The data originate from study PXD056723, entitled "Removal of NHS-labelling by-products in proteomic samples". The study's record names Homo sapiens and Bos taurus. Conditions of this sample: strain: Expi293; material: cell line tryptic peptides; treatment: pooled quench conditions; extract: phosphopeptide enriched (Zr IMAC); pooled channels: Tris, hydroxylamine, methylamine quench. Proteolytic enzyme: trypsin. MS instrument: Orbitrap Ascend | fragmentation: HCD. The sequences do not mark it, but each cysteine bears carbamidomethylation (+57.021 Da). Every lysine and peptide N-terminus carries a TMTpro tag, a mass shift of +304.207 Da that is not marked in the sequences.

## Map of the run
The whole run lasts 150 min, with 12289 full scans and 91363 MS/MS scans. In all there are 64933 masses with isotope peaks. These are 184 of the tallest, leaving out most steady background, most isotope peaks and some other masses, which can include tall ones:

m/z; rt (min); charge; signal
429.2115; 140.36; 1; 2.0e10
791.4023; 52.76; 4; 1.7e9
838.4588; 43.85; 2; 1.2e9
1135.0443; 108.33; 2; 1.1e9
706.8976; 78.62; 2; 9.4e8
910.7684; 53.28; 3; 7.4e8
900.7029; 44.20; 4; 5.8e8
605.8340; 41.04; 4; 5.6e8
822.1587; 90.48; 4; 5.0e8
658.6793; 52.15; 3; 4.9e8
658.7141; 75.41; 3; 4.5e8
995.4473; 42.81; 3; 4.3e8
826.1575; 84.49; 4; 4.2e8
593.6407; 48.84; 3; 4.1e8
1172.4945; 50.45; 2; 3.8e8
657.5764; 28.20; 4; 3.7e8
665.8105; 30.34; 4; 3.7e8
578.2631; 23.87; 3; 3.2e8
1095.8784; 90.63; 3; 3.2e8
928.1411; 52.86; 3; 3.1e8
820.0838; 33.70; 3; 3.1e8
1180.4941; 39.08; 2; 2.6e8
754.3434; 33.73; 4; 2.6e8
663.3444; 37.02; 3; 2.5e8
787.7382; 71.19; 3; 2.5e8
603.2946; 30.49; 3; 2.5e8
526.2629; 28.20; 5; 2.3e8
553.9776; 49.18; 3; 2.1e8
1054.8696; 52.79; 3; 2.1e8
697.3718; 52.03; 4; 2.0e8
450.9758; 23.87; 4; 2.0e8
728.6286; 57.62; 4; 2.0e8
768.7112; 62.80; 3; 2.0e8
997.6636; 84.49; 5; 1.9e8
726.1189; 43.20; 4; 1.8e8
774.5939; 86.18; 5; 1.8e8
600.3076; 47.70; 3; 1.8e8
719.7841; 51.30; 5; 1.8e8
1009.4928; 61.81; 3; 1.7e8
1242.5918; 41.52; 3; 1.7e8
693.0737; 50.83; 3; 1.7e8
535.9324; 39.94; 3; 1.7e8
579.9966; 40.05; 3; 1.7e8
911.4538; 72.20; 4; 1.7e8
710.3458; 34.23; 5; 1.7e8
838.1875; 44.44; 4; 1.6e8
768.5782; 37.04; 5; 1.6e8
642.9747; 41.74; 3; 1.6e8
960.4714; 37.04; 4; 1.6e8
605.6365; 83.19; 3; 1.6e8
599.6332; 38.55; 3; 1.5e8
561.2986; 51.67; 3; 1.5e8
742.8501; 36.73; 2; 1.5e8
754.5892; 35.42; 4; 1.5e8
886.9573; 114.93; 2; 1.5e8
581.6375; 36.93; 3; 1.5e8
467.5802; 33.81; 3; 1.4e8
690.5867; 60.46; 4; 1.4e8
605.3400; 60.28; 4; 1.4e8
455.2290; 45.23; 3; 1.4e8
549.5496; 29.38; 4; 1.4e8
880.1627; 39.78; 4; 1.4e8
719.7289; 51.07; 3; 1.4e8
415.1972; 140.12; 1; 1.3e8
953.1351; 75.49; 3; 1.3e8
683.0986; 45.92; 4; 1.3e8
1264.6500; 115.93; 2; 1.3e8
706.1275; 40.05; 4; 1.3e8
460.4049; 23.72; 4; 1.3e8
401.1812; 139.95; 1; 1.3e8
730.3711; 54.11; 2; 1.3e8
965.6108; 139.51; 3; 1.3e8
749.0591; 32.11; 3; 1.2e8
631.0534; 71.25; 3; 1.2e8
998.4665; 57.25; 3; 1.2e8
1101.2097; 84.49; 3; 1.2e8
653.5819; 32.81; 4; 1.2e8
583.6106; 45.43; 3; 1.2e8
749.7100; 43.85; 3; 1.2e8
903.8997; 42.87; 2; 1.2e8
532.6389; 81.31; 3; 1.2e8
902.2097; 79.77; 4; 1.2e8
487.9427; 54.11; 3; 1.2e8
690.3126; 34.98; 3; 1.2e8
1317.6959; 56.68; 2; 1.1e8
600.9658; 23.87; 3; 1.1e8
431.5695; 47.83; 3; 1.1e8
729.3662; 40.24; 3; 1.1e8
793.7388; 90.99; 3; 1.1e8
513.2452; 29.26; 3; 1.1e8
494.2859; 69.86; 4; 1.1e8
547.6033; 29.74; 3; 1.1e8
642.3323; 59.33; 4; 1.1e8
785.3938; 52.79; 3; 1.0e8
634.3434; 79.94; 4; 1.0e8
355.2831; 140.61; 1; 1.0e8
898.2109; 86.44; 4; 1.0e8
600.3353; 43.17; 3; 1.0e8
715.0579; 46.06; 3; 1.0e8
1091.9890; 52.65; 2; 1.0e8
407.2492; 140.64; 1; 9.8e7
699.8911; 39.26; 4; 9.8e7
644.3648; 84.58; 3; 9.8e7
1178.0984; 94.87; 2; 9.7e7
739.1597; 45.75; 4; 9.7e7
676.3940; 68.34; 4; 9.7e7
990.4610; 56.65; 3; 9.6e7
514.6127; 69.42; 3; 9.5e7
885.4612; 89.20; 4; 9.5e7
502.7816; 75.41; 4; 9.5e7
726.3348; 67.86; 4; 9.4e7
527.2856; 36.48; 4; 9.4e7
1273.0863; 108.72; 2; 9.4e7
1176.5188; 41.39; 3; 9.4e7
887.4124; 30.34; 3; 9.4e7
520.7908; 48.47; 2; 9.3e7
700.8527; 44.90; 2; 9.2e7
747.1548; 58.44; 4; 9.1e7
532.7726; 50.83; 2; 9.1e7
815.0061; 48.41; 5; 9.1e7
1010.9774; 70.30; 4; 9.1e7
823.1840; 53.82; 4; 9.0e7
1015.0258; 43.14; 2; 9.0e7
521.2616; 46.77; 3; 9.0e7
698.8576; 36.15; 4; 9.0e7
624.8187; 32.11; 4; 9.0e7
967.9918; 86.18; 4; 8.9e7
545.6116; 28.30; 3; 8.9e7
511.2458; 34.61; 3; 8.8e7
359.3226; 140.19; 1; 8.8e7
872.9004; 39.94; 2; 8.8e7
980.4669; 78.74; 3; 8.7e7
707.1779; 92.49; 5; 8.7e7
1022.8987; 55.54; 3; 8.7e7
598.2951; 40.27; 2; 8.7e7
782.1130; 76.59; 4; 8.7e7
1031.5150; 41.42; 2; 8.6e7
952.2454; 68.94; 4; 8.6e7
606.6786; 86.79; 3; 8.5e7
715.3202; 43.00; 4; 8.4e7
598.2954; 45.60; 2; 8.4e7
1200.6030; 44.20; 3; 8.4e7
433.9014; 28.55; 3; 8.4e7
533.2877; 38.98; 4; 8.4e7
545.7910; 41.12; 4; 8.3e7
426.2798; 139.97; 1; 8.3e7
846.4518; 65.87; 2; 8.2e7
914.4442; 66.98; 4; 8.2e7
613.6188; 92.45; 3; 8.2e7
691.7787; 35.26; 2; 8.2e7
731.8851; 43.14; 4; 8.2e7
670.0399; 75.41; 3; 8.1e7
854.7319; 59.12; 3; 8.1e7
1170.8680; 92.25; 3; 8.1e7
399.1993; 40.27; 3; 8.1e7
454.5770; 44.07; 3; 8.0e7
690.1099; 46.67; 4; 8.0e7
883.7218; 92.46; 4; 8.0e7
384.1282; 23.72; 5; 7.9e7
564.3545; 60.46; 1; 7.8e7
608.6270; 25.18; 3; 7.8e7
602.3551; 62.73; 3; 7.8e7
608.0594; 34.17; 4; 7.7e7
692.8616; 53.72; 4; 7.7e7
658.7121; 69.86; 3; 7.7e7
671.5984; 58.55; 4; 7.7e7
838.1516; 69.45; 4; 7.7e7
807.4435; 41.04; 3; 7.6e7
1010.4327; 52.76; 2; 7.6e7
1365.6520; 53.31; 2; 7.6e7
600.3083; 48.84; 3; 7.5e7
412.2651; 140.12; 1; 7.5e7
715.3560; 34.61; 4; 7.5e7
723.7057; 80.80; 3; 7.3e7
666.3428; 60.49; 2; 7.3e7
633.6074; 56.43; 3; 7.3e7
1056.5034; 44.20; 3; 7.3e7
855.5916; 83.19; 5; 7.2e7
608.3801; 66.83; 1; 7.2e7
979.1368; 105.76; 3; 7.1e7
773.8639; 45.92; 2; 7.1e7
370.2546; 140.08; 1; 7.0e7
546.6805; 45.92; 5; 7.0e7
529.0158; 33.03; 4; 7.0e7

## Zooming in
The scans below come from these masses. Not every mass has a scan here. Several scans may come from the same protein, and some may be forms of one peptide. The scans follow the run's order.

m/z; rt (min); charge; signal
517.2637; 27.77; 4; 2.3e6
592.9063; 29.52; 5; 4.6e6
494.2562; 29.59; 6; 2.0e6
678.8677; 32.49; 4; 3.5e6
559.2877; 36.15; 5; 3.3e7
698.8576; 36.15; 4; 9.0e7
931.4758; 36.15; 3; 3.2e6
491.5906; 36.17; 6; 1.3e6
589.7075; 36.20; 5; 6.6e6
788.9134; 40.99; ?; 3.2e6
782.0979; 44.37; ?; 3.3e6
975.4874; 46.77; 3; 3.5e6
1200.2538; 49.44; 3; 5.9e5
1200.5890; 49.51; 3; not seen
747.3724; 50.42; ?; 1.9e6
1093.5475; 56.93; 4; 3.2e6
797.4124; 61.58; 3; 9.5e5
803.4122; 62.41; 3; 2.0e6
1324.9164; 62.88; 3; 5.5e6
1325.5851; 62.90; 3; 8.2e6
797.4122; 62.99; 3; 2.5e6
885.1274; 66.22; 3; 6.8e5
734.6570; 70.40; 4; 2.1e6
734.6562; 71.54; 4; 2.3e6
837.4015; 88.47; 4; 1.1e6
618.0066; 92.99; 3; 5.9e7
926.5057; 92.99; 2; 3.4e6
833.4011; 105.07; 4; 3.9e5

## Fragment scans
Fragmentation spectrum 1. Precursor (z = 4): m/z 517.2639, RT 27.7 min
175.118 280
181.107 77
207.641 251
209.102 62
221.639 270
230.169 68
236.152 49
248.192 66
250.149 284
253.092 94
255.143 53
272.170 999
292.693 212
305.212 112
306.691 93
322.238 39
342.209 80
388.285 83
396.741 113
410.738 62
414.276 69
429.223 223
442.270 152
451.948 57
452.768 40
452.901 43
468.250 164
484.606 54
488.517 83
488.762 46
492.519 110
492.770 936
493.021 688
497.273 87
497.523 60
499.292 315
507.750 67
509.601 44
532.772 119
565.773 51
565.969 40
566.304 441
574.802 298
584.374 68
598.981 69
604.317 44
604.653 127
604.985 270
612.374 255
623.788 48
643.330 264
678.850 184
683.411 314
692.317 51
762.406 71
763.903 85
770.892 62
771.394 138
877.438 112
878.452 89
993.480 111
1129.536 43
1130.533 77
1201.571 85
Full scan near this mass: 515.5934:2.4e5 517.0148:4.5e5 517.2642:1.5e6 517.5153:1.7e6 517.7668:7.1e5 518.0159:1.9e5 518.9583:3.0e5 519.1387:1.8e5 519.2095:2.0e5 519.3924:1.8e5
Call: HGLAHDEMKS[+79.9663]PR
Probability correct: 99%
Next best: n/a
From: Thyroid hormone receptor-associated protein 3 (THRAP3, Q9Y2W1)
Annotation: 175.12 y1; 181.11 internal-AH-CO; 209.10 internal-AH; 221.64 b1++; 250.15 b2++; 253.09 internal-HD; 255.14 y2-NH3; 272.17 y2; 305.21 tag ion; 306.69 b3++; 342.21 b4++; 410.74 b5++; 414.28 a1; 442.27 b1; 452.77 y5-H3PO4++; 468.25 b6++; 492.77 p-H3PO4++++; 493.02 p-H3PO4++++ iso1; 499.29 b2; 532.77 b7++; 574.80 y7-H3PO4++; 584.37 a3; 612.37 b3; 623.79 y7++; 643.33 y8-H3PO4++; 678.85 y9-H3PO4++; 683.41 b4; 692.32 y8++; 763.90 y11-H3PO4++

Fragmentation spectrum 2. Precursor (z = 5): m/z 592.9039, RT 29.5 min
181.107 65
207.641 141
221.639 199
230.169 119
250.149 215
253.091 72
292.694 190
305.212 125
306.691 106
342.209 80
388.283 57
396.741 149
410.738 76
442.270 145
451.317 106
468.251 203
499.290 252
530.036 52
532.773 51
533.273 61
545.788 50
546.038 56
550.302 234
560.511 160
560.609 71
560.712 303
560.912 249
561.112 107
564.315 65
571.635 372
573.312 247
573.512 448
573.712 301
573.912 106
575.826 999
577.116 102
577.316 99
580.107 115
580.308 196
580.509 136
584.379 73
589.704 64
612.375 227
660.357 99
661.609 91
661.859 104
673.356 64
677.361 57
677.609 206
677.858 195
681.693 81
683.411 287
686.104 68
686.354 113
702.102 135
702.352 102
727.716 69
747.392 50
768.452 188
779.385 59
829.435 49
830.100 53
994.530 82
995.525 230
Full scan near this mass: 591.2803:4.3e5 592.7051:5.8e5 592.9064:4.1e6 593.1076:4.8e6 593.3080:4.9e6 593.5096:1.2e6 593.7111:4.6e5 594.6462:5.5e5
Against scan 1, this peptide measures about 894.46 Da heavier. The peaks in common include scan 1's b2++, b3, b3++, b4, b4++, b5++, b6++ and b7++.
Call: HGLAHDEM[+15.9949]KS[+79.9663]PREPGYK
Probability correct: 99%
Next best: n/a
From: Thyroid hormone receptor-associated protein 3 (THRAP3, Q9Y2W1)
Annotation: 221.64 b1++; 250.15 b2++; 305.21 tag ion; 306.69 b3++; 342.21 b4++; 410.74 b5++; 442.27 b1; 451.32 y1; 468.25 b6++; 499.29 b2; 532.77 b7++; 533.27 b7++ iso1; 573.31 p-H3PO4^5; 573.51 p-H3PO4^5 iso1; 573.71 p-H3PO4^5 iso2; 573.91 p-H3PO4^5 iso3; 575.83 y7++; 580.11 p-CH4SO^5; 580.31 p-CH4SO^5 iso1; 580.51 p-CH4SO^5 iso2; 584.38 a3; 612.38 b3; 683.41 b4; 768.45 y4

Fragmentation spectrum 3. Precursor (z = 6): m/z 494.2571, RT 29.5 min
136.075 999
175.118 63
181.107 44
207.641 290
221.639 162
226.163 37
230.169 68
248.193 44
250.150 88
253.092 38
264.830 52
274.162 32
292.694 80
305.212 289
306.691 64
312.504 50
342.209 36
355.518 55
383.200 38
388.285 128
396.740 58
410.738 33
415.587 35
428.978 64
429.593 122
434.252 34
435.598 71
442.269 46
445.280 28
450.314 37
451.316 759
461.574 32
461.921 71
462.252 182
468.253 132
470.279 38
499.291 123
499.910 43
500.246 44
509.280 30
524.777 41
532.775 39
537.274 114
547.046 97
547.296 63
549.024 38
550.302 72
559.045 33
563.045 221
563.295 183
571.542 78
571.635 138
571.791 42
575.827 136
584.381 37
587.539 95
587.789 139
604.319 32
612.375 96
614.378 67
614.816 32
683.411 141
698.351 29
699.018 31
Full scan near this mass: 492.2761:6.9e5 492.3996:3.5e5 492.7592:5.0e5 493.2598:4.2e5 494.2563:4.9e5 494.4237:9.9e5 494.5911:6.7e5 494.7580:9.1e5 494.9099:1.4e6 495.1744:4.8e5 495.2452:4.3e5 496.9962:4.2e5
Same neutral mass as scan 2, at another charge and at about the same time. Shared peaks include that scan's b3++, b4, b4++, b5++, b6++, b7++, y1 and y7++.
Call: HGLAHDEM[+15.9949]KS[+79.9663]PREPGYK
Probability correct: 99%
Next best: n/a
From: Thyroid hormone receptor-associated protein 3 (THRAP3, Q9Y2W1)
Annotation: 136.08 Imm-Y; 221.64 b1++; 226.16 y1++; 250.15 b2++; 253.09 internal-HD; 274.16 b5+++; 305.21 tag ion; 306.69 b3++; 312.50 b6+++; 342.21 b4++; 355.52 b7+++; 383.20 internal-PRE; 410.74 b5++; 442.27 b1; 451.32 y1; 468.25 b6++; 499.29 b2; 532.78 b7++; 537.27 internal-PREPG; 575.83 y7++; 584.38 a3; 612.38 b3; 614.38 y2; 683.41 b4

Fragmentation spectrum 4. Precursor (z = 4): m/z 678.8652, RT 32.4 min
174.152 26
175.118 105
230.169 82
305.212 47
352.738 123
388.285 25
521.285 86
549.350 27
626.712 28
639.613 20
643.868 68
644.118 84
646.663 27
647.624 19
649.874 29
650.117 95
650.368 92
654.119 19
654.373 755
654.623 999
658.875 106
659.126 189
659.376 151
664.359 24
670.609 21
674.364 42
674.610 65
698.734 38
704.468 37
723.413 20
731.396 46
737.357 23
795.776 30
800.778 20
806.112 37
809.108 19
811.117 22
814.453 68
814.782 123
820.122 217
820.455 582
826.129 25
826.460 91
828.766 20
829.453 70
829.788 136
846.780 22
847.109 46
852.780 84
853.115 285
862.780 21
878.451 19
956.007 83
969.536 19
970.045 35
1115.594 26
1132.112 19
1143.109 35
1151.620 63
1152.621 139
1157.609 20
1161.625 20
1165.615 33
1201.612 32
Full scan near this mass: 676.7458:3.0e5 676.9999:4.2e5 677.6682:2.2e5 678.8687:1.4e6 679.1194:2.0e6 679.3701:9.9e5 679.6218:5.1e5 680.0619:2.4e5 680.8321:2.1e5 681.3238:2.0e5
Call: TDSEKPFRGSQS[+79.9663]PKR
Probability correct: 75%
Next best: TDSEKPFRGS[+79.9663]QSPKR [15%]
From: Thyroid hormone receptor-associated protein 3 (THRAP3, Q9Y2W1)
Annotation (best match): 175.12 y1; 305.21 tag ion; 352.74 y3++; 521.29 b2; 654.37 p-H3PO4++++; 654.62 p-H3PO4++++ iso1; 659.38 y11+++; 674.36 p-H2O++++; 674.61 p-NH3++++; 704.47 y3; 723.41 y10-H3PO4++; 731.40 y13+++; 737.36 b4; 846.78 b14+++; 847.11 b14+++ iso1; 956.01 b12-H3PO4++; 1152.62 b5-NH3

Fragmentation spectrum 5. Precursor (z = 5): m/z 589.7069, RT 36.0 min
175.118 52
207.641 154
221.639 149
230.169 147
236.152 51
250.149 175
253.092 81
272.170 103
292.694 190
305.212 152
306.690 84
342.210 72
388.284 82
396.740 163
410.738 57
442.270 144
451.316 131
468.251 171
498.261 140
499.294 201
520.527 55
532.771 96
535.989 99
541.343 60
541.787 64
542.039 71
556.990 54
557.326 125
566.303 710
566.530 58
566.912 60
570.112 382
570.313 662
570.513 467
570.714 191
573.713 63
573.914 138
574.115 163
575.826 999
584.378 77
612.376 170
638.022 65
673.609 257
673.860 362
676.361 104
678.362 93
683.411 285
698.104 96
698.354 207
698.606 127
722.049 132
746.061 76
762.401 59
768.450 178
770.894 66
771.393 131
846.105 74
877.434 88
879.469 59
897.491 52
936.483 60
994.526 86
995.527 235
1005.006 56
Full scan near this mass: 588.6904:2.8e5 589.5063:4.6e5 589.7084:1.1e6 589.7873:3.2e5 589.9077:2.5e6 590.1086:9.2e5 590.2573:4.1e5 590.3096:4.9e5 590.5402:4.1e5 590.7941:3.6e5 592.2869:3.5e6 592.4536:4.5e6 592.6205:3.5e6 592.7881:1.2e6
Compared with scan 2, the neutral mass is about 15.99 Da lighter. Recurring here: that scan's b4, b4++, b5++, b6++, b7++, y1, y4 and y7++.
Call: HGLAHDEMKS[+79.9663]PREPGYK
Probability correct: 99%
Next best: n/a
From: Thyroid hormone receptor-associated protein 3 (THRAP3, Q9Y2W1)
Annotation: 221.64 b1++; 250.15 b2++; 305.21 tag ion; 306.69 b3++; 342.21 b4++; 410.74 b5++; 442.27 b1; 451.32 y1; 468.25 b6++; 499.29 b2; 532.77 b7++; 570.11 p-H3PO4^5; 570.31 p-H3PO4^5 iso1; 570.51 p-H3PO4^5 iso2; 570.71 p-H3PO4^5 iso3; 575.83 y7++; 584.38 a3; 612.38 b3; 683.41 b4; 768.45 y4; 897.49 y5

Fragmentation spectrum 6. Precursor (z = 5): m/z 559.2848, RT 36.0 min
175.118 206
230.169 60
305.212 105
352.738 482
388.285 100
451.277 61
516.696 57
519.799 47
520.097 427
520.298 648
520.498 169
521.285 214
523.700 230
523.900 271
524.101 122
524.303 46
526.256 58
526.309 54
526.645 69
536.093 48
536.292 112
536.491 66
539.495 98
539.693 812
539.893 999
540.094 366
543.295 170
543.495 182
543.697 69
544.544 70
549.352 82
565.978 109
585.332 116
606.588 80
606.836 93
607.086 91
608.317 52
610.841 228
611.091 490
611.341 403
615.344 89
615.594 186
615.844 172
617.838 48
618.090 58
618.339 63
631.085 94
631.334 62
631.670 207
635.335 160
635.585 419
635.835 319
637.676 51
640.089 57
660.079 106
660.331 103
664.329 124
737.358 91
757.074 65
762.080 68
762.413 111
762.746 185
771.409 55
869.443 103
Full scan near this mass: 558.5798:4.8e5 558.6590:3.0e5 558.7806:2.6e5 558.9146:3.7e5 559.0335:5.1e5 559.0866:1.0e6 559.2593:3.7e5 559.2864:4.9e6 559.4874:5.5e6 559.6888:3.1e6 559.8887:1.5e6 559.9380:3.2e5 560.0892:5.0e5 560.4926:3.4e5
Call: TDSEKPFRGS[+79.9663]QS[+79.9663]PKR
Probability correct: 98%
Next best: n/a
From: Thyroid hormone receptor-associated protein 3 (THRAP3, Q9Y2W1)
Annotation: 175.12 y1; 305.21 tag ion; 352.74 y3++; 451.28 y5-H3PO4++; 521.29 b2; 539.69 p-H3PO4^5; 539.89 p-H3PO4^5 iso1; 540.09 p-H3PO4^5 iso2; 585.33 b5++; 608.32 b3; 737.36 b4

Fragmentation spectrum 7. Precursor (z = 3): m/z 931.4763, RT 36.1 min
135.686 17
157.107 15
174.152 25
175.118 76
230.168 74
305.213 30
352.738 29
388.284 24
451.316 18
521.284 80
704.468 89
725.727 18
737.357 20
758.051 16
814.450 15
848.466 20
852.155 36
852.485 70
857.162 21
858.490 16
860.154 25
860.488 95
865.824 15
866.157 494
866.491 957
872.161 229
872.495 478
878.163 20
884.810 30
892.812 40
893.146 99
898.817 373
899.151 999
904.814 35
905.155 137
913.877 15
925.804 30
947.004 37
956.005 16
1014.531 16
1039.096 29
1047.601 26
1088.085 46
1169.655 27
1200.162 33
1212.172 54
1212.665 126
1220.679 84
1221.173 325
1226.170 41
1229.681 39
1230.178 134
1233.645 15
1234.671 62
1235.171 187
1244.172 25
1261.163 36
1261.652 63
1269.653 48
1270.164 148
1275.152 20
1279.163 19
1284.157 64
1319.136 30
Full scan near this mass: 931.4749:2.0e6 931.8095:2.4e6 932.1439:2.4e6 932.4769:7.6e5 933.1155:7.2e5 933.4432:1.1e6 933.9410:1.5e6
The same neutral mass as scan 6, in a different charge state and at about the same time. Shared peaks include scan 6's b2, b4, y1 and y3++.
Call: TDSEKPFRGS[+79.9663]QS[+79.9663]PKR
Probability correct: 90%
Next best: n/a
From: Thyroid hormone receptor-associated protein 3 (THRAP3, Q9Y2W1)
Annotation: 157.11 y1-H2O; 175.12 y1; 305.21 tag ion; 352.74 y3++; 521.28 b2; 704.47 y3; 737.36 b4; 758.05 y13+++; 848.47 b10-H3PO4++; 898.82 p-H3PO4+++; 899.15 p-H3PO4+++ iso1; 925.80 p-NH3+++; 1169.66 b5

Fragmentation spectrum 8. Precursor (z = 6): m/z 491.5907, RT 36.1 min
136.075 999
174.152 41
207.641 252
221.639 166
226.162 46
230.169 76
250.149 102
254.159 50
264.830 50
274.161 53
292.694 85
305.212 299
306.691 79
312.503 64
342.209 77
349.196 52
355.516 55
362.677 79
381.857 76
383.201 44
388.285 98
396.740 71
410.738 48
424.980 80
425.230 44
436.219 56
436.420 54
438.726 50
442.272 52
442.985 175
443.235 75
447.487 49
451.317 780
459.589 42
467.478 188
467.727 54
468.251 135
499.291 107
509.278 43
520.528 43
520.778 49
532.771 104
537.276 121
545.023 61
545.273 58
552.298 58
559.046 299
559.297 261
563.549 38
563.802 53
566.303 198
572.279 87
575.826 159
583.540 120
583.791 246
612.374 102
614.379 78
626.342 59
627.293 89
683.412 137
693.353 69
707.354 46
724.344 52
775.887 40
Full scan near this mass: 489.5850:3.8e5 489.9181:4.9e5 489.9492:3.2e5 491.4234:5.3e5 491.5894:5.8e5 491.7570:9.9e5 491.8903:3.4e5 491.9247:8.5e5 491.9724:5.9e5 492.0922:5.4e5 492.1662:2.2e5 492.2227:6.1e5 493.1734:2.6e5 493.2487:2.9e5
Same neutral mass as scan 5, at another charge and at about the same time. Shared peaks include scan 5's b3++, b4, b4++, b5++, b6++, b7++, y1 and y7++.
Call: HGLAHDEMKS[+79.9663]PREPGYK
Probability correct: 99%
Next best: n/a
From: Thyroid hormone receptor-associated protein 3 (THRAP3, Q9Y2W1)
Annotation: 136.08 Imm-Y; 221.64 b1++; 226.16 y1++; 250.15 b2++; 254.16 internal-PR; 274.16 b5+++; 305.21 tag ion; 306.69 b3++; 312.50 b6+++; 342.21 b4++; 355.52 b7+++; 383.20 internal-PRE; 410.74 b5++; 442.27 b1; 451.32 y1; 468.25 b6++; 499.29 b2; 532.77 b7++; 537.28 internal-PREPG; 575.83 y7++; 612.37 b3; 614.38 y2; 683.41 b4

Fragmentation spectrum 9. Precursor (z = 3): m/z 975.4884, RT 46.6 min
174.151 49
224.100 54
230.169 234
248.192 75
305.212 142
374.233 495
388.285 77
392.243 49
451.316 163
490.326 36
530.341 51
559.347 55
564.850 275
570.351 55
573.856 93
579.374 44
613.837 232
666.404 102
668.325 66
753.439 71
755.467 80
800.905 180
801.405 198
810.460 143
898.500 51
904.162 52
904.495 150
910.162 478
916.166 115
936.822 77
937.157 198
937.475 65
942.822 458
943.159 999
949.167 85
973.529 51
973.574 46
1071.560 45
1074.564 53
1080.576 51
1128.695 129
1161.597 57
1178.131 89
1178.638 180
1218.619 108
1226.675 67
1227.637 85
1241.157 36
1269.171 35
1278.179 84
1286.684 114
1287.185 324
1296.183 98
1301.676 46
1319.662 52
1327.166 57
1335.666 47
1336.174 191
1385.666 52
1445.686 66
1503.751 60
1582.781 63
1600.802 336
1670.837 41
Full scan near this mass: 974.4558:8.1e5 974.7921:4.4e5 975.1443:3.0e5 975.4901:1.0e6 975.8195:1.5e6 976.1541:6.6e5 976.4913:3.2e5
Call: S[+79.9663]PVGKS[+79.9663]PPSTGSTYGSSQK
Probability correct: 99%
Next best: n/a
From: Thyroid hormone receptor-associated protein 3 (THRAP3, Q9Y2W1)
Annotation: 305.21 tag ion; 451.32 y1; 530.34 b5-H3PO4++; 570.35 b3-H3PO4; 579.37 y2; 613.84 b6-H3PO4++; 666.40 y3; 668.33 b3; 753.44 y4; 800.91 y13++; 801.41 y13++ iso1; 810.46 y5; 942.82 p-H3PO4+++; 943.16 p-H3PO4+++ iso1; 973.53 y6; 1074.56 y7; 1161.60 y8; 1178.13 y18-H3PO4++; 1178.64 y18-H3PO4++ iso1; 1218.62 y9; 1226.68 b6-H3PO4; 1319.66 y10; 1503.75 y12; 1582.78 y13-H2O; 1600.80 y13

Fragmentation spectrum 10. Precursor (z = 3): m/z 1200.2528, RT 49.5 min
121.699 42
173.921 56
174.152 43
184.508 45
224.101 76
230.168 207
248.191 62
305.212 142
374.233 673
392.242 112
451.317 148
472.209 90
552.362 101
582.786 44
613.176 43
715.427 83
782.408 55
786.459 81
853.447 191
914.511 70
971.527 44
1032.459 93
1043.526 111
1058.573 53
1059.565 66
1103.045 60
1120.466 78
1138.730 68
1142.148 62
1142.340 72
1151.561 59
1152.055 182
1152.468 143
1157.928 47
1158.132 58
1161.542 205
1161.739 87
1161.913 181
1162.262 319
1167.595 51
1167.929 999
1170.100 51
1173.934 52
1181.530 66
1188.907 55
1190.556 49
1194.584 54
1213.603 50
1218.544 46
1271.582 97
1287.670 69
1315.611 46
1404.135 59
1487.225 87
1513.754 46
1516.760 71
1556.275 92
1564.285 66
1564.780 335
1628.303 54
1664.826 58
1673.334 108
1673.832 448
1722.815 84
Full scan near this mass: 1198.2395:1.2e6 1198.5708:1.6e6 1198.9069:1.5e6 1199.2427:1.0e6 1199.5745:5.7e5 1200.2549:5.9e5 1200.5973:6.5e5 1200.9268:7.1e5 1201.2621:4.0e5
Call: S[+79.9663]PPSTGSTYGSSQKEESAASGGAAYTK
Probability correct: 80%
Next best: SPPS[+79.9663]TGSTYGSSQKEESAASGGAAYTK [5%]
From: Thyroid hormone receptor-associated protein 3 (THRAP3, Q9Y2W1)
Annotation (best match): 305.21 tag ion; 451.32 y1; 472.21 b1; 552.36 y2; 715.43 y3; 786.46 y4; 914.51 y6; 971.53 y7; 1058.57 y8; 1167.60 p-H3PO4+++; 1194.58 p-NH3+++; 1287.67 y11; 1564.29 y26++

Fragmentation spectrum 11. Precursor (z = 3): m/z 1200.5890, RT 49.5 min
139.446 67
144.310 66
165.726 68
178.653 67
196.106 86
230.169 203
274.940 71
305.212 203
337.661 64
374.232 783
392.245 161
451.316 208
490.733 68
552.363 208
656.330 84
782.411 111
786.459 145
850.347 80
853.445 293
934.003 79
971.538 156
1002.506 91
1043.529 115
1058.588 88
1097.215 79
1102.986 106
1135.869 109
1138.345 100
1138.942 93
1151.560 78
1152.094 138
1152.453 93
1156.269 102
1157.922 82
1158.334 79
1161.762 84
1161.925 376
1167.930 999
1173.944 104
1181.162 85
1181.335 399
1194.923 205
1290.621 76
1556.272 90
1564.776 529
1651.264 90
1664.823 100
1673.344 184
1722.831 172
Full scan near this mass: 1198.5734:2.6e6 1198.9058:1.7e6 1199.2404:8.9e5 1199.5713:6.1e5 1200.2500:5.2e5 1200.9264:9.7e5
Call: SPPS[+79.9663]TGSTYGSSQKEESAASGGAAYTK via the M+1 peak
Probability correct: 15%
Next best: S[+79.9663]PPSTGSTYGSSQKEESAASGGAAYTK via the M+1 peak [10%]; SPPSTGSTY[+79.9663]GSSQKEESAASGGAAYTK via the M+1 peak [5%]; SPPST[+79.9663]GSTYGSSQKEESAASGGAAYTK via the M+1 peak [5%]
From: Thyroid hormone receptor-associated protein 3 (THRAP3, Q9Y2W1), if the peptide is right
Annotation (best match): 305.21 tag ion; 392.25 b1; 451.32 y1; 552.36 y2; 786.46 y4; 971.54 y7

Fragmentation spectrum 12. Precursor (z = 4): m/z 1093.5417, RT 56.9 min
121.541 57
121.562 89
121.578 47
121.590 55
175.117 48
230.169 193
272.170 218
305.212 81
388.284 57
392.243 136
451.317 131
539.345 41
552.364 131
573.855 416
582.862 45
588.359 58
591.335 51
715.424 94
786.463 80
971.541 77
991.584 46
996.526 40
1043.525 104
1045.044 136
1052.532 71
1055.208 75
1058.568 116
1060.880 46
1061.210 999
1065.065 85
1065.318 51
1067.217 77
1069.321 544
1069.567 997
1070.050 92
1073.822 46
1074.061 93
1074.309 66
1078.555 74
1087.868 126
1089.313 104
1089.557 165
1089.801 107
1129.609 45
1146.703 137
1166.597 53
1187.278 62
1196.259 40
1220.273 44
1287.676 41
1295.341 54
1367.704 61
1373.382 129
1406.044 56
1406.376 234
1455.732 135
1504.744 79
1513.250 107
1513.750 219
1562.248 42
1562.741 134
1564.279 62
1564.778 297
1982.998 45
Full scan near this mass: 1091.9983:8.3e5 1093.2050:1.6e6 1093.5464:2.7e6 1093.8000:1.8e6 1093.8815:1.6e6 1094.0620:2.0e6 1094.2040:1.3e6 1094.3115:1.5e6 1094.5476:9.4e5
Call: SPVGKS[+79.9663]PPSTGSTYGSSQKEESAASGGAAYTK
Probability correct: 85%
Next best: n/a
From: Thyroid hormone receptor-associated protein 3 (THRAP3, Q9Y2W1)
Annotation: 305.21 tag ion; 392.24 b1; 451.32 y1; 539.35 b5++; 552.36 y2; 573.86 b6-H3PO4++; 588.36 b3; 715.42 y3; 786.46 y4; 971.54 y7; 1045.04 y15-NH3++; 1058.57 y8; 1089.31 p-NH3++++; 1089.56 p-NH3++++ iso1; 1089.80 p-NH3++++ iso2; 1129.61 y9; 1146.70 b6-H3PO4; 1287.68 y11; 1564.28 y26++

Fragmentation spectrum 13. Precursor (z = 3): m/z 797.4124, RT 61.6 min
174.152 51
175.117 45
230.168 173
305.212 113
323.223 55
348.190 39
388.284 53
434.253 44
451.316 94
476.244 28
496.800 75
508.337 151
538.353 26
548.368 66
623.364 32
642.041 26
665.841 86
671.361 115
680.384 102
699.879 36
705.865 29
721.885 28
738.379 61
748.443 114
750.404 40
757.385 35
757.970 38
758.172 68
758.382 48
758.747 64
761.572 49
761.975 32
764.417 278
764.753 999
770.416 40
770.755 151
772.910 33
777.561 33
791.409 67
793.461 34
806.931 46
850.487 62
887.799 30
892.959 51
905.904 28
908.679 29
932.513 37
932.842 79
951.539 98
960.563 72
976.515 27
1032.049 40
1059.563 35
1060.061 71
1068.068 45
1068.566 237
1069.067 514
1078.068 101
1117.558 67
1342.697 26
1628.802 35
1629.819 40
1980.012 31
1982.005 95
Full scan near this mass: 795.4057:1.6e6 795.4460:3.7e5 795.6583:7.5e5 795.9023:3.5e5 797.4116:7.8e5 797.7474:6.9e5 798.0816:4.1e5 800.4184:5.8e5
Call: EKGS[+79.9663]FSDTGLGDGK
Probability correct: 95%
Next best: n/a
From: Thyroid hormone receptor-associated protein 3 (THRAP3, Q9Y2W1)
Annotation: 305.21 tag ion; 434.25 b1; 451.32 y1; 496.80 b4-H3PO4++; 508.34 y2; 623.36 y3; 671.36 b7-H3PO4++; 680.38 y4; 721.89 b8-H3PO4++; 764.75 p-H3PO4+++; 791.41 p-H2O+++; 793.46 y5; 806.93 b10-H3PO4++; 850.49 y6; 892.96 b12-H3PO4++; 951.54 y7

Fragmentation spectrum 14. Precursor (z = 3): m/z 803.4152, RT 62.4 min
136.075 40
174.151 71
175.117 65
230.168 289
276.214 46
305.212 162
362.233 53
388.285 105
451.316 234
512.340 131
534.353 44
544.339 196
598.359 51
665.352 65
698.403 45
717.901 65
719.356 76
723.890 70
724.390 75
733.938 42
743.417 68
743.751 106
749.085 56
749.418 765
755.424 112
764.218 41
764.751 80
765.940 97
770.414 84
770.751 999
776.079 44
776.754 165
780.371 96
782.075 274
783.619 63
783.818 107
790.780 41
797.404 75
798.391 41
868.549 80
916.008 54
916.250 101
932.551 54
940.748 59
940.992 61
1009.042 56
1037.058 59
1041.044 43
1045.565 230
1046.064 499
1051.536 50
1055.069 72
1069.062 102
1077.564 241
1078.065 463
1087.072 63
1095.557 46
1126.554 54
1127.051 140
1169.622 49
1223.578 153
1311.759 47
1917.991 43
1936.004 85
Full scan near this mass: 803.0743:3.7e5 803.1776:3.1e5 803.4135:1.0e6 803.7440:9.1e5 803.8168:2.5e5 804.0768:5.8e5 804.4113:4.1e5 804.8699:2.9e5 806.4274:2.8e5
Call: GSFS[+79.9663]DTGLGDGKM[+15.9949]K
Probability correct: 55%
Next best: GS[+79.9663]FSDTGLGDGKM[+15.9949]K [30%]; GSFSDT[+79.9663]GLGDGKM[+15.9949]K [15%]
From: Thyroid hormone receptor-associated protein 3 (THRAP3, Q9Y2W1)
Annotation (best match): 305.21 tag ion; 362.23 b1; 451.32 y1; 512.34 y4-CH4SO++; 534.35 y2-CH4SO; 544.34 y4++; 665.35 b4-H3PO4; 733.94 y9-CH4SO++; 765.94 y9++; 770.75 p-H3PO4+++; 780.37 b5-H3PO4; 782.08 p-CH4SO+++; 797.40 p-H2O+++; 1051.54 b8-H3PO4; 1223.58 b10-H3PO4

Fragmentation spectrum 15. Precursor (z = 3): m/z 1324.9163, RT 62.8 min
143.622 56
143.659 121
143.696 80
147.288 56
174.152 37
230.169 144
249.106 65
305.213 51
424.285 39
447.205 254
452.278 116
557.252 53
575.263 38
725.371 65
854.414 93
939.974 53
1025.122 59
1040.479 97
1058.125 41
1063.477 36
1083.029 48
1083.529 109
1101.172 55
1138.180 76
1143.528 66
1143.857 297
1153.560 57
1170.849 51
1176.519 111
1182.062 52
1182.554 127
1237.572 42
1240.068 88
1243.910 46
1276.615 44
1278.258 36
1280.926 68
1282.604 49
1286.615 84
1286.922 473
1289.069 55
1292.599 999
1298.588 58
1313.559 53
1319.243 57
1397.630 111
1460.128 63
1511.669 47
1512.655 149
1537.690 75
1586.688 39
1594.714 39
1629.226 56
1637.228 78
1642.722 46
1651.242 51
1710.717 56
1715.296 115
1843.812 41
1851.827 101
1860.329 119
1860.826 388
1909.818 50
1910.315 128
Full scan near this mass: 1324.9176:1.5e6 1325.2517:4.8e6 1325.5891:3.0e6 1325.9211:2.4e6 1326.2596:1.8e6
Call: FSGEEGEIEDDES[+79.9663]GTENREEKDNIQPTTE
Probability correct: 45%
Next best: FSGEEGEIEDDES[+79.9663]GTENREEKDNLQPTTE [45%]
From: Thyroid hormone receptor-associated protein 3 (THRAP3, Q9Y2W1)
Annotation (best match): 249.11 y2; 305.21 tag ion; 424.29 a1; 447.21 y4; 452.28 b1; 557.25 y5-H2O; 575.26 y5; 725.37 b4; 854.41 b5; 1040.48 b7; 1083.03 y16++; 1083.53 y16++ iso1; 1153.56 b8; 1182.06 y18-H3PO4++; 1182.55 y18-H3PO4++ iso1; 1282.60 b9; 1319.24 p-NH3+++; 1397.63 b10; 1512.66 b11; 1710.72 b13-H3PO4

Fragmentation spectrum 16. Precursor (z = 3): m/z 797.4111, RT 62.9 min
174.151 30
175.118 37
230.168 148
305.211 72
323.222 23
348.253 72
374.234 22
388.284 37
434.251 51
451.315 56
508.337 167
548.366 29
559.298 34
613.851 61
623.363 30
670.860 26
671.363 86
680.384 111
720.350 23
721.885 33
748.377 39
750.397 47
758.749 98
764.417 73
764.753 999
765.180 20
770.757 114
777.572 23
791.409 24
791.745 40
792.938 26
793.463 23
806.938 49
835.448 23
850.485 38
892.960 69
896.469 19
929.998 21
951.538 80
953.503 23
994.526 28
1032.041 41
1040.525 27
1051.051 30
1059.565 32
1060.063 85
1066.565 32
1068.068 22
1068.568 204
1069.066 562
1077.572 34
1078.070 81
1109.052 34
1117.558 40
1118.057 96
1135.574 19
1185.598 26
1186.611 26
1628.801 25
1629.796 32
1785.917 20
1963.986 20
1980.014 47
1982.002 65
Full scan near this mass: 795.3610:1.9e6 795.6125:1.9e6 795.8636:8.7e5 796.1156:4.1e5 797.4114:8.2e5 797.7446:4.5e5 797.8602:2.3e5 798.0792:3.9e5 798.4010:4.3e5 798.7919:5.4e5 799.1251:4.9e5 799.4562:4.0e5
The same precursor as scan 13. Recurring here: scan 13's b1, y1, y2, y3, y4, y5, y6 and y7.
Call: EKGS[+79.9663]FSDTGLGDGK
Probability correct: 55%
Next best: EKGSFS[+79.9663]DTGLGDGK [40%]
From: Thyroid hormone receptor-associated protein 3 (THRAP3, Q9Y2W1)
Annotation (best match): 305.21 tag ion; 434.25 b1; 451.32 y1; 508.34 y2; 613.85 b6-H3PO4++; 623.36 y3; 671.36 b7-H3PO4++; 680.38 y4; 720.35 b7++; 721.89 b8-H3PO4++; 750.40 b9-H3PO4++; 764.75 p-H3PO4+++; 791.41 p-H2O+++; 791.75 p-NH3+++; 793.46 y5; 806.94 b10-H3PO4++; 835.45 b11-H3PO4++; 850.49 y6; 892.96 b12-H3PO4++; 930.00 y13-H3PO4++; 951.54 y7; 1066.57 y8; 1135.57 y9-H2O

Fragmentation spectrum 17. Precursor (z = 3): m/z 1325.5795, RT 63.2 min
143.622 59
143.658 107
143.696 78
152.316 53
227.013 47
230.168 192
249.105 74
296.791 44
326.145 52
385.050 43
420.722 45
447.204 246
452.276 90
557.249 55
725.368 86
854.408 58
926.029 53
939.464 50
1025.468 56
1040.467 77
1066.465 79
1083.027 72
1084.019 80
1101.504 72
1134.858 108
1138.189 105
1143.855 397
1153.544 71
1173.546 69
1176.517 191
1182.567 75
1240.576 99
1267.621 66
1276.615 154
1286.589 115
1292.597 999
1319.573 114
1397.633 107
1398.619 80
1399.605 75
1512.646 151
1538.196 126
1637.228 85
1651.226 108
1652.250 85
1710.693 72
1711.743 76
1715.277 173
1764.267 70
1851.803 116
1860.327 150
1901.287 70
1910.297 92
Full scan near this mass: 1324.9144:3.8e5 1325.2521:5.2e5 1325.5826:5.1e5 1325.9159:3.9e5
Call: FSGEEGEIEDDES[+79.9663]GTENREEKDNIQPTTE via the M+2 peak
Probability correct: 30%
Next best: FSGEEGEIEDDES[+79.9663]GTEN[+0.9840]REEKDNIQPTTE via the M+1 peak [25%]; FSGEEGEIEDDES[+79.9663]GTENREEKDN[+0.9840]IQPTTE via the M+1 peak [20%]; FSGEEGEIEDDES[+79.9663]GTENREEKDNLQPTTE via the M+2 peak [15%]
From: Thyroid hormone receptor-associated protein 3 (THRAP3, Q9Y2W1)
Annotation (best match): 249.11 y2; 447.20 y4; 452.28 b1; 557.25 y5-H2O; 725.37 b4; 854.41 b5; 939.46 y13++; 1040.47 b7; 1083.03 y16++; 1153.54 b8; 1397.63 b10; 1512.65 b11; 1710.69 b13-H3PO4

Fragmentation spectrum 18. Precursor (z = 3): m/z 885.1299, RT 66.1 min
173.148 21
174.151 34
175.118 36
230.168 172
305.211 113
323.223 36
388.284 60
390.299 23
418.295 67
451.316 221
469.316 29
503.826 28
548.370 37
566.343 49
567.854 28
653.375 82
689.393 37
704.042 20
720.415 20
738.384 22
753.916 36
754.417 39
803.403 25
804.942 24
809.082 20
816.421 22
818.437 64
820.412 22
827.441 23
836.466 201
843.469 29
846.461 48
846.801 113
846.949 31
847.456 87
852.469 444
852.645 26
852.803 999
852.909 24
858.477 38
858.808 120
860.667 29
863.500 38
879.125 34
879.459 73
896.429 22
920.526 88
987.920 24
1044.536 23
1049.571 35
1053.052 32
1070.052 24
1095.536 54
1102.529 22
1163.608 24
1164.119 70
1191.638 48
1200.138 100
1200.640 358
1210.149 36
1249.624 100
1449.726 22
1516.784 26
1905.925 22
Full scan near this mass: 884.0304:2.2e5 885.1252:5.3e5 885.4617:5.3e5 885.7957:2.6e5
Call: LSKS[+79.9663]QGGEEEGPLSDK
Probability correct: 95%
Next best: LS[+79.9663]KSQGGEEEGPLSDK [5%]
From: Repressor of RNA polymerase III transcription MAF1 homolog (MAF1, Q9H063)
Annotation (best match): 305.21 tag ion; 390.30 a1; 418.30 b1; 451.32 y1; 469.32 b3++; 503.83 b4-H3PO4++; 566.34 y2; 567.85 b5-H3PO4++; 653.38 y3; 689.39 b8-H3PO4++; 738.38 b8++; 753.92 b9-H3PO4++; 754.42 b9-H3PO4++ iso1; 818.44 b10-H3PO4++; 846.95 b11-H3PO4++; 852.47 p-H3PO4+++; 852.80 p-H3PO4+++ iso1; 879.13 p-H2O+++; 879.46 p-NH3+++; 920.53 y6; 1049.57 y7; 1053.05 b15-H3PO4++

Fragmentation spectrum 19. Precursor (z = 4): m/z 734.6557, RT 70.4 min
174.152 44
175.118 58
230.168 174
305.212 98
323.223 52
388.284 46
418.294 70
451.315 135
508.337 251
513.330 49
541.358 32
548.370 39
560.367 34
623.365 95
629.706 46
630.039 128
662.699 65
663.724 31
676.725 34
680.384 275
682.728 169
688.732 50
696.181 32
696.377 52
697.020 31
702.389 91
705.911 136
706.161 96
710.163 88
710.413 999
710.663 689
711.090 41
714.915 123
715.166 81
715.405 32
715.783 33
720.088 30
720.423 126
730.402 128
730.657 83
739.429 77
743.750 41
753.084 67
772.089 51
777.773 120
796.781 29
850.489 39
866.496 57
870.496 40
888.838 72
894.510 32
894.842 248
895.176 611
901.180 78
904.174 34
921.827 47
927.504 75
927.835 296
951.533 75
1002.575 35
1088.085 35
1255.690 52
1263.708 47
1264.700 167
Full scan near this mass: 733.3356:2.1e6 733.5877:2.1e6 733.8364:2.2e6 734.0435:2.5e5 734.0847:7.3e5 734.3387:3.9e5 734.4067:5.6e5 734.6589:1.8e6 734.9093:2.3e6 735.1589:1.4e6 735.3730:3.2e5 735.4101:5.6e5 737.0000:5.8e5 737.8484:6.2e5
Call: IKEKGS[+79.9663]FSDTGLGDGK
Probability correct: 45%
Next best: IKEKGSFS[+79.9663]DTGLGDGK [45%]
From: Thyroid hormone receptor-associated protein 3 (THRAP3, Q9Y2W1)
Annotation (best match): 305.21 tag ion; 418.29 b1; 451.32 y1; 508.34 y2; 623.37 y3; 680.38 y4; 710.16 p-H3PO4++++; 730.40 p-NH3++++; 730.66 p-NH3++++ iso1; 850.49 y6; 951.53 y7

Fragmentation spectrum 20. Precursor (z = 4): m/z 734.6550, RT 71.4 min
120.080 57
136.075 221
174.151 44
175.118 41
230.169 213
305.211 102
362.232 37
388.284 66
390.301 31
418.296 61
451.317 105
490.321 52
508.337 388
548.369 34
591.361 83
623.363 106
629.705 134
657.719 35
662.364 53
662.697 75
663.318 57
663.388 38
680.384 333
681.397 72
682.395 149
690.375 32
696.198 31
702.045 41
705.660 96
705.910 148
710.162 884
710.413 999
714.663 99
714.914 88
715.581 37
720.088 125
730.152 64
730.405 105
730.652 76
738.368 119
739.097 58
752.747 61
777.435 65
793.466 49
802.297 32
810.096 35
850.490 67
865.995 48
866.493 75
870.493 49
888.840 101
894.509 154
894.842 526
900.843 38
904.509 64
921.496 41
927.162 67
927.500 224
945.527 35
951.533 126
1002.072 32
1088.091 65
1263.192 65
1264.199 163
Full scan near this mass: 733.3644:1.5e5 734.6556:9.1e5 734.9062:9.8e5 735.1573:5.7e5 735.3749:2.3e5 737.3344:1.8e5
Call: IKEKGS[+79.9663]FSDTGLGDGK
Probability correct: 50%
Next best: IKEKGSFS[+79.9663]DTGLGDGK [50%]
From: Thyroid hormone receptor-associated protein 3 (THRAP3, Q9Y2W1)
Annotation (best match): 120.08 Imm-F; 305.21 tag ion; 390.30 a1; 418.30 b1; 451.32 y1; 490.32 b3++; 508.34 y2; 623.36 y3; 662.36 b9+++; 662.70 b9+++ iso1; 680.38 y4; 710.16 p-H3PO4++++; 710.41 p-H3PO4++++ iso1; 730.15 p-H2O++++; 730.41 p-NH3++++; 730.65 p-NH3++++ iso1; 752.75 b12+++; 793.47 y5; 810.10 b14+++; 850.49 y6; 951.53 y7

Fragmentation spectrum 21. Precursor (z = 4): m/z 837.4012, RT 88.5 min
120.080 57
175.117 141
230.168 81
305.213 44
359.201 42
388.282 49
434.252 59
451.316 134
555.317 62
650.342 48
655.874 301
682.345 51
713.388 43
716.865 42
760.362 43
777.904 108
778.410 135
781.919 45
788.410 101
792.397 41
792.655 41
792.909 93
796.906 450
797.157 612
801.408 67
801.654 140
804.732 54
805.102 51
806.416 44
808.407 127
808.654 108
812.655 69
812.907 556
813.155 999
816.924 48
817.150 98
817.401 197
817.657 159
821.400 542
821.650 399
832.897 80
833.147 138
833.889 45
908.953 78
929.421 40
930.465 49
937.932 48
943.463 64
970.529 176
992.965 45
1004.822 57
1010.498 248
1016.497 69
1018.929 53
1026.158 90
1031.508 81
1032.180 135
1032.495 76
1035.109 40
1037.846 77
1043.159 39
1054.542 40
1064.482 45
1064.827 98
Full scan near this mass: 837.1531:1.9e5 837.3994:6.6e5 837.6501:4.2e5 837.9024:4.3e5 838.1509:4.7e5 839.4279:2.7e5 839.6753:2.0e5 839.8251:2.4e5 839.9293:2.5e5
Call: EAQVNVRM[+15.9949]DS[+79.9663]FDEDLARPSGLLAQER
Probability correct: 90%
Next best: n/a
From: Thyroid hormone receptor-associated protein 3 (THRAP3, Q9Y2W1)
Annotation: 120.08 Imm-F; 175.12 y1; 305.21 tag ion; 434.25 b1; 655.87 y12++; 682.35 b9++; 713.39 y13++; 777.90 y14++; 778.41 y14++ iso1; 812.91 p-H3PO4++++; 813.16 p-H3PO4++++ iso1; 821.40 p-CH4SO++++; 821.65 p-CH4SO++++ iso1; 832.90 p-H2O++++; 833.15 p-NH3++++; 908.95 y16++; 943.46 y17-H3PO4++; 970.53 y9; 1018.93 b14++

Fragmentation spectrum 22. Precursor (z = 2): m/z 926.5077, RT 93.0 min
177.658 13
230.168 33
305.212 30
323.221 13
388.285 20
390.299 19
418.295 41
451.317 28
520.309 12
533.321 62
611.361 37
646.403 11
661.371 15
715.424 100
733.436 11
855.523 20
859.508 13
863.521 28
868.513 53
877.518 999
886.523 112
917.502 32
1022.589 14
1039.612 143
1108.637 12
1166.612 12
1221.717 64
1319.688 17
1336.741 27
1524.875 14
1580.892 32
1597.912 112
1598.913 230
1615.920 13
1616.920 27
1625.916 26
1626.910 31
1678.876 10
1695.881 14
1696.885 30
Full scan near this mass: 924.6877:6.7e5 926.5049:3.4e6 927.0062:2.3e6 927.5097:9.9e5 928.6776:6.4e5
Call: IDIS[+79.9663]PSTFRK
Probability correct: 99%
Next best: n/a
From: Thyroid hormone receptor-associated protein 3 (THRAP3, Q9Y2W1)
Annotation: 305.21 tag ion; 390.30 a1; 418.30 b1; 451.32 y1; 520.31 y6++; 533.32 b2; 611.36 y8-H3PO4++; 646.40 b3; 715.42 b4-H3PO4; 855.52 y4; 877.52 p-H3PO4++; 917.50 p-H2O++; 1022.59 y6-NH3; 1039.61 y6; 1108.64 y7-H3PO4; 1221.72 y8-H3PO4; 1319.69 y8; 1336.74 y9-H3PO4

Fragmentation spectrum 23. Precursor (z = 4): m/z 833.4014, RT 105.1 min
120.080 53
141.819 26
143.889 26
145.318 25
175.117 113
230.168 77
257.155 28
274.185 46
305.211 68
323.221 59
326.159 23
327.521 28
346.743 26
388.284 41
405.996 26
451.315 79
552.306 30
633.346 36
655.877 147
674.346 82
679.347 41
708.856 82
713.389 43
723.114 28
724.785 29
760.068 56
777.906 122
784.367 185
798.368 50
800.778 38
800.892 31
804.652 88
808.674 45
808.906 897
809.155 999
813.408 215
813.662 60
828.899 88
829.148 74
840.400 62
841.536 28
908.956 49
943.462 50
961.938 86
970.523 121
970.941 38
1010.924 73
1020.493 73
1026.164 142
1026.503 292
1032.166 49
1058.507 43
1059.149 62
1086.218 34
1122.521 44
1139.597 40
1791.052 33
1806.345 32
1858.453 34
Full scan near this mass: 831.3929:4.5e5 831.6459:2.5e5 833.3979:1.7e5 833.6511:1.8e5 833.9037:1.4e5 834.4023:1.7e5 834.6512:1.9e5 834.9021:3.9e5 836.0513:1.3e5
Relative to scan 21, this peptide measures about 16.00 Da lighter. The peaks in common include that scan's y1, y9, y12++, y13++, y14++ and y16++. Moved by the same mass, divided by the ion's charge: that scan's b9++ to 674.35, b14++ to 1010.92.
Call: EAQVNVRMDS[+79.9663]FDEDLARPSGLLAQER
Probability correct: 90%
Next best: n/a
From: Thyroid hormone receptor-associated protein 3 (THRAP3, Q9Y2W1)
Annotation: 120.08 Imm-F; 175.12 y1; 305.21 tag ion; 633.35 b3; 655.88 y12++; 674.35 b9++; 708.86 b10-H3PO4++; 713.39 y13++; 777.91 y14++; 808.91 p-H3PO4++++; 809.16 p-H3PO4++++ iso1; 828.90 p-H2O++++; 829.15 p-NH3++++; 908.96 y16++; 943.46 b22+++; 961.94 b14-H3PO4++; 970.52 y9; 1010.92 b14++

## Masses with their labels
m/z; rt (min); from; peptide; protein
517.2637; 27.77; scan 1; HGLAHDEMKS[+79.9663]PR; THRAP3
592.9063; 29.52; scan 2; HGLAHDEM[+15.9949]KS[+79.9663]PREPGYK; THRAP3
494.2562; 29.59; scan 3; HGLAHDEM[+15.9949]KS[+79.9663]PREPGYK; THRAP3
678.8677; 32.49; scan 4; TDSEKPFRGSQS[+79.9663]PKR (site uncertain); THRAP3
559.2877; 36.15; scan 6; TDSEKPFRGS[+79.9663]QS[+79.9663]PKR; THRAP3
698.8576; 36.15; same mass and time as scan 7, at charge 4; TDSEKPFRGS[+79.9663]QS[+79.9663]PKR; THRAP3
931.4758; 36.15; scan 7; TDSEKPFRGS[+79.9663]QS[+79.9663]PKR; THRAP3
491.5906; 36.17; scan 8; HGLAHDEMKS[+79.9663]PREPGYK; THRAP3
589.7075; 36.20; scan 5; HGLAHDEMKS[+79.9663]PREPGYK; THRAP3
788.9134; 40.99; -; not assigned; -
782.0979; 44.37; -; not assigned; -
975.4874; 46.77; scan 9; S[+79.9663]PVGKS[+79.9663]PPSTGSTYGSSQK; THRAP3
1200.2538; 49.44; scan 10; S[+79.9663]PPSTGSTYGSSQKEESAASGGAAYTK (site uncertain); THRAP3
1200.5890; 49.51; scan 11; SPPS[+79.9663]TGSTYGSSQKEESAASGGAAYTK via the M+1 peak (only a guess); THRAP3, if the peptide is right
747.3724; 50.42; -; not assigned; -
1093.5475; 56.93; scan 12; SPVGKS[+79.9663]PPSTGSTYGSSQKEESAASGGAAYTK; THRAP3
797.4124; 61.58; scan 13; EKGS[+79.9663]FSDTGLGDGK; THRAP3
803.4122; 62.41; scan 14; GSFS[+79.9663]DTGLGDGKM[+15.9949]K (site uncertain); THRAP3
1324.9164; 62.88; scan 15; FSGEEGEIEDDES[+79.9663]GTENREEKDNIQPTTE (I or L uncertain); THRAP3
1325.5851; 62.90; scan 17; FSGEEGEIEDDES[+79.9663]GTENREEKDNIQPTTE via the M+2 peak (I or L uncertain); THRAP3
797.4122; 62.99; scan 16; EKGS[+79.9663]FSDTGLGDGK (site uncertain); THRAP3
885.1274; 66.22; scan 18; LSKS[+79.9663]QGGEEEGPLSDK (site uncertain); MAF1
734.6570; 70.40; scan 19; IKEKGS[+79.9663]FSDTGLGDGK (site uncertain); THRAP3
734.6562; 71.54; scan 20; IKEKGS[+79.9663]FSDTGLGDGK (site uncertain); THRAP3
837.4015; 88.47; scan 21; EAQVNVRM[+15.9949]DS[+79.9663]FDEDLARPSGLLAQER; THRAP3
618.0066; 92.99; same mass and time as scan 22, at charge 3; IDIS[+79.9663]PSTFRK; THRAP3
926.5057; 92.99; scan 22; IDIS[+79.9663]PSTFRK; THRAP3
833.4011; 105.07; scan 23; EAQVNVRMDS[+79.9663]FDEDLARPSGLLAQER; THRAP3

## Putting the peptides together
- Scans 1, 2, 3, 4, 5, 6, 7, 8, 9, 10, 12, 13, 14, 15, 16, 17, 19, 20, 21, 22 and 23: 12 peptides of Thyroid hormone receptor-associated protein 3 (THRAP3, Q9Y2W1). These scans cover residues 315-346, 372-389, 397-411, 566-591, 679-705 and 927-955 of its 955 residues. Scan 11 may belong here too.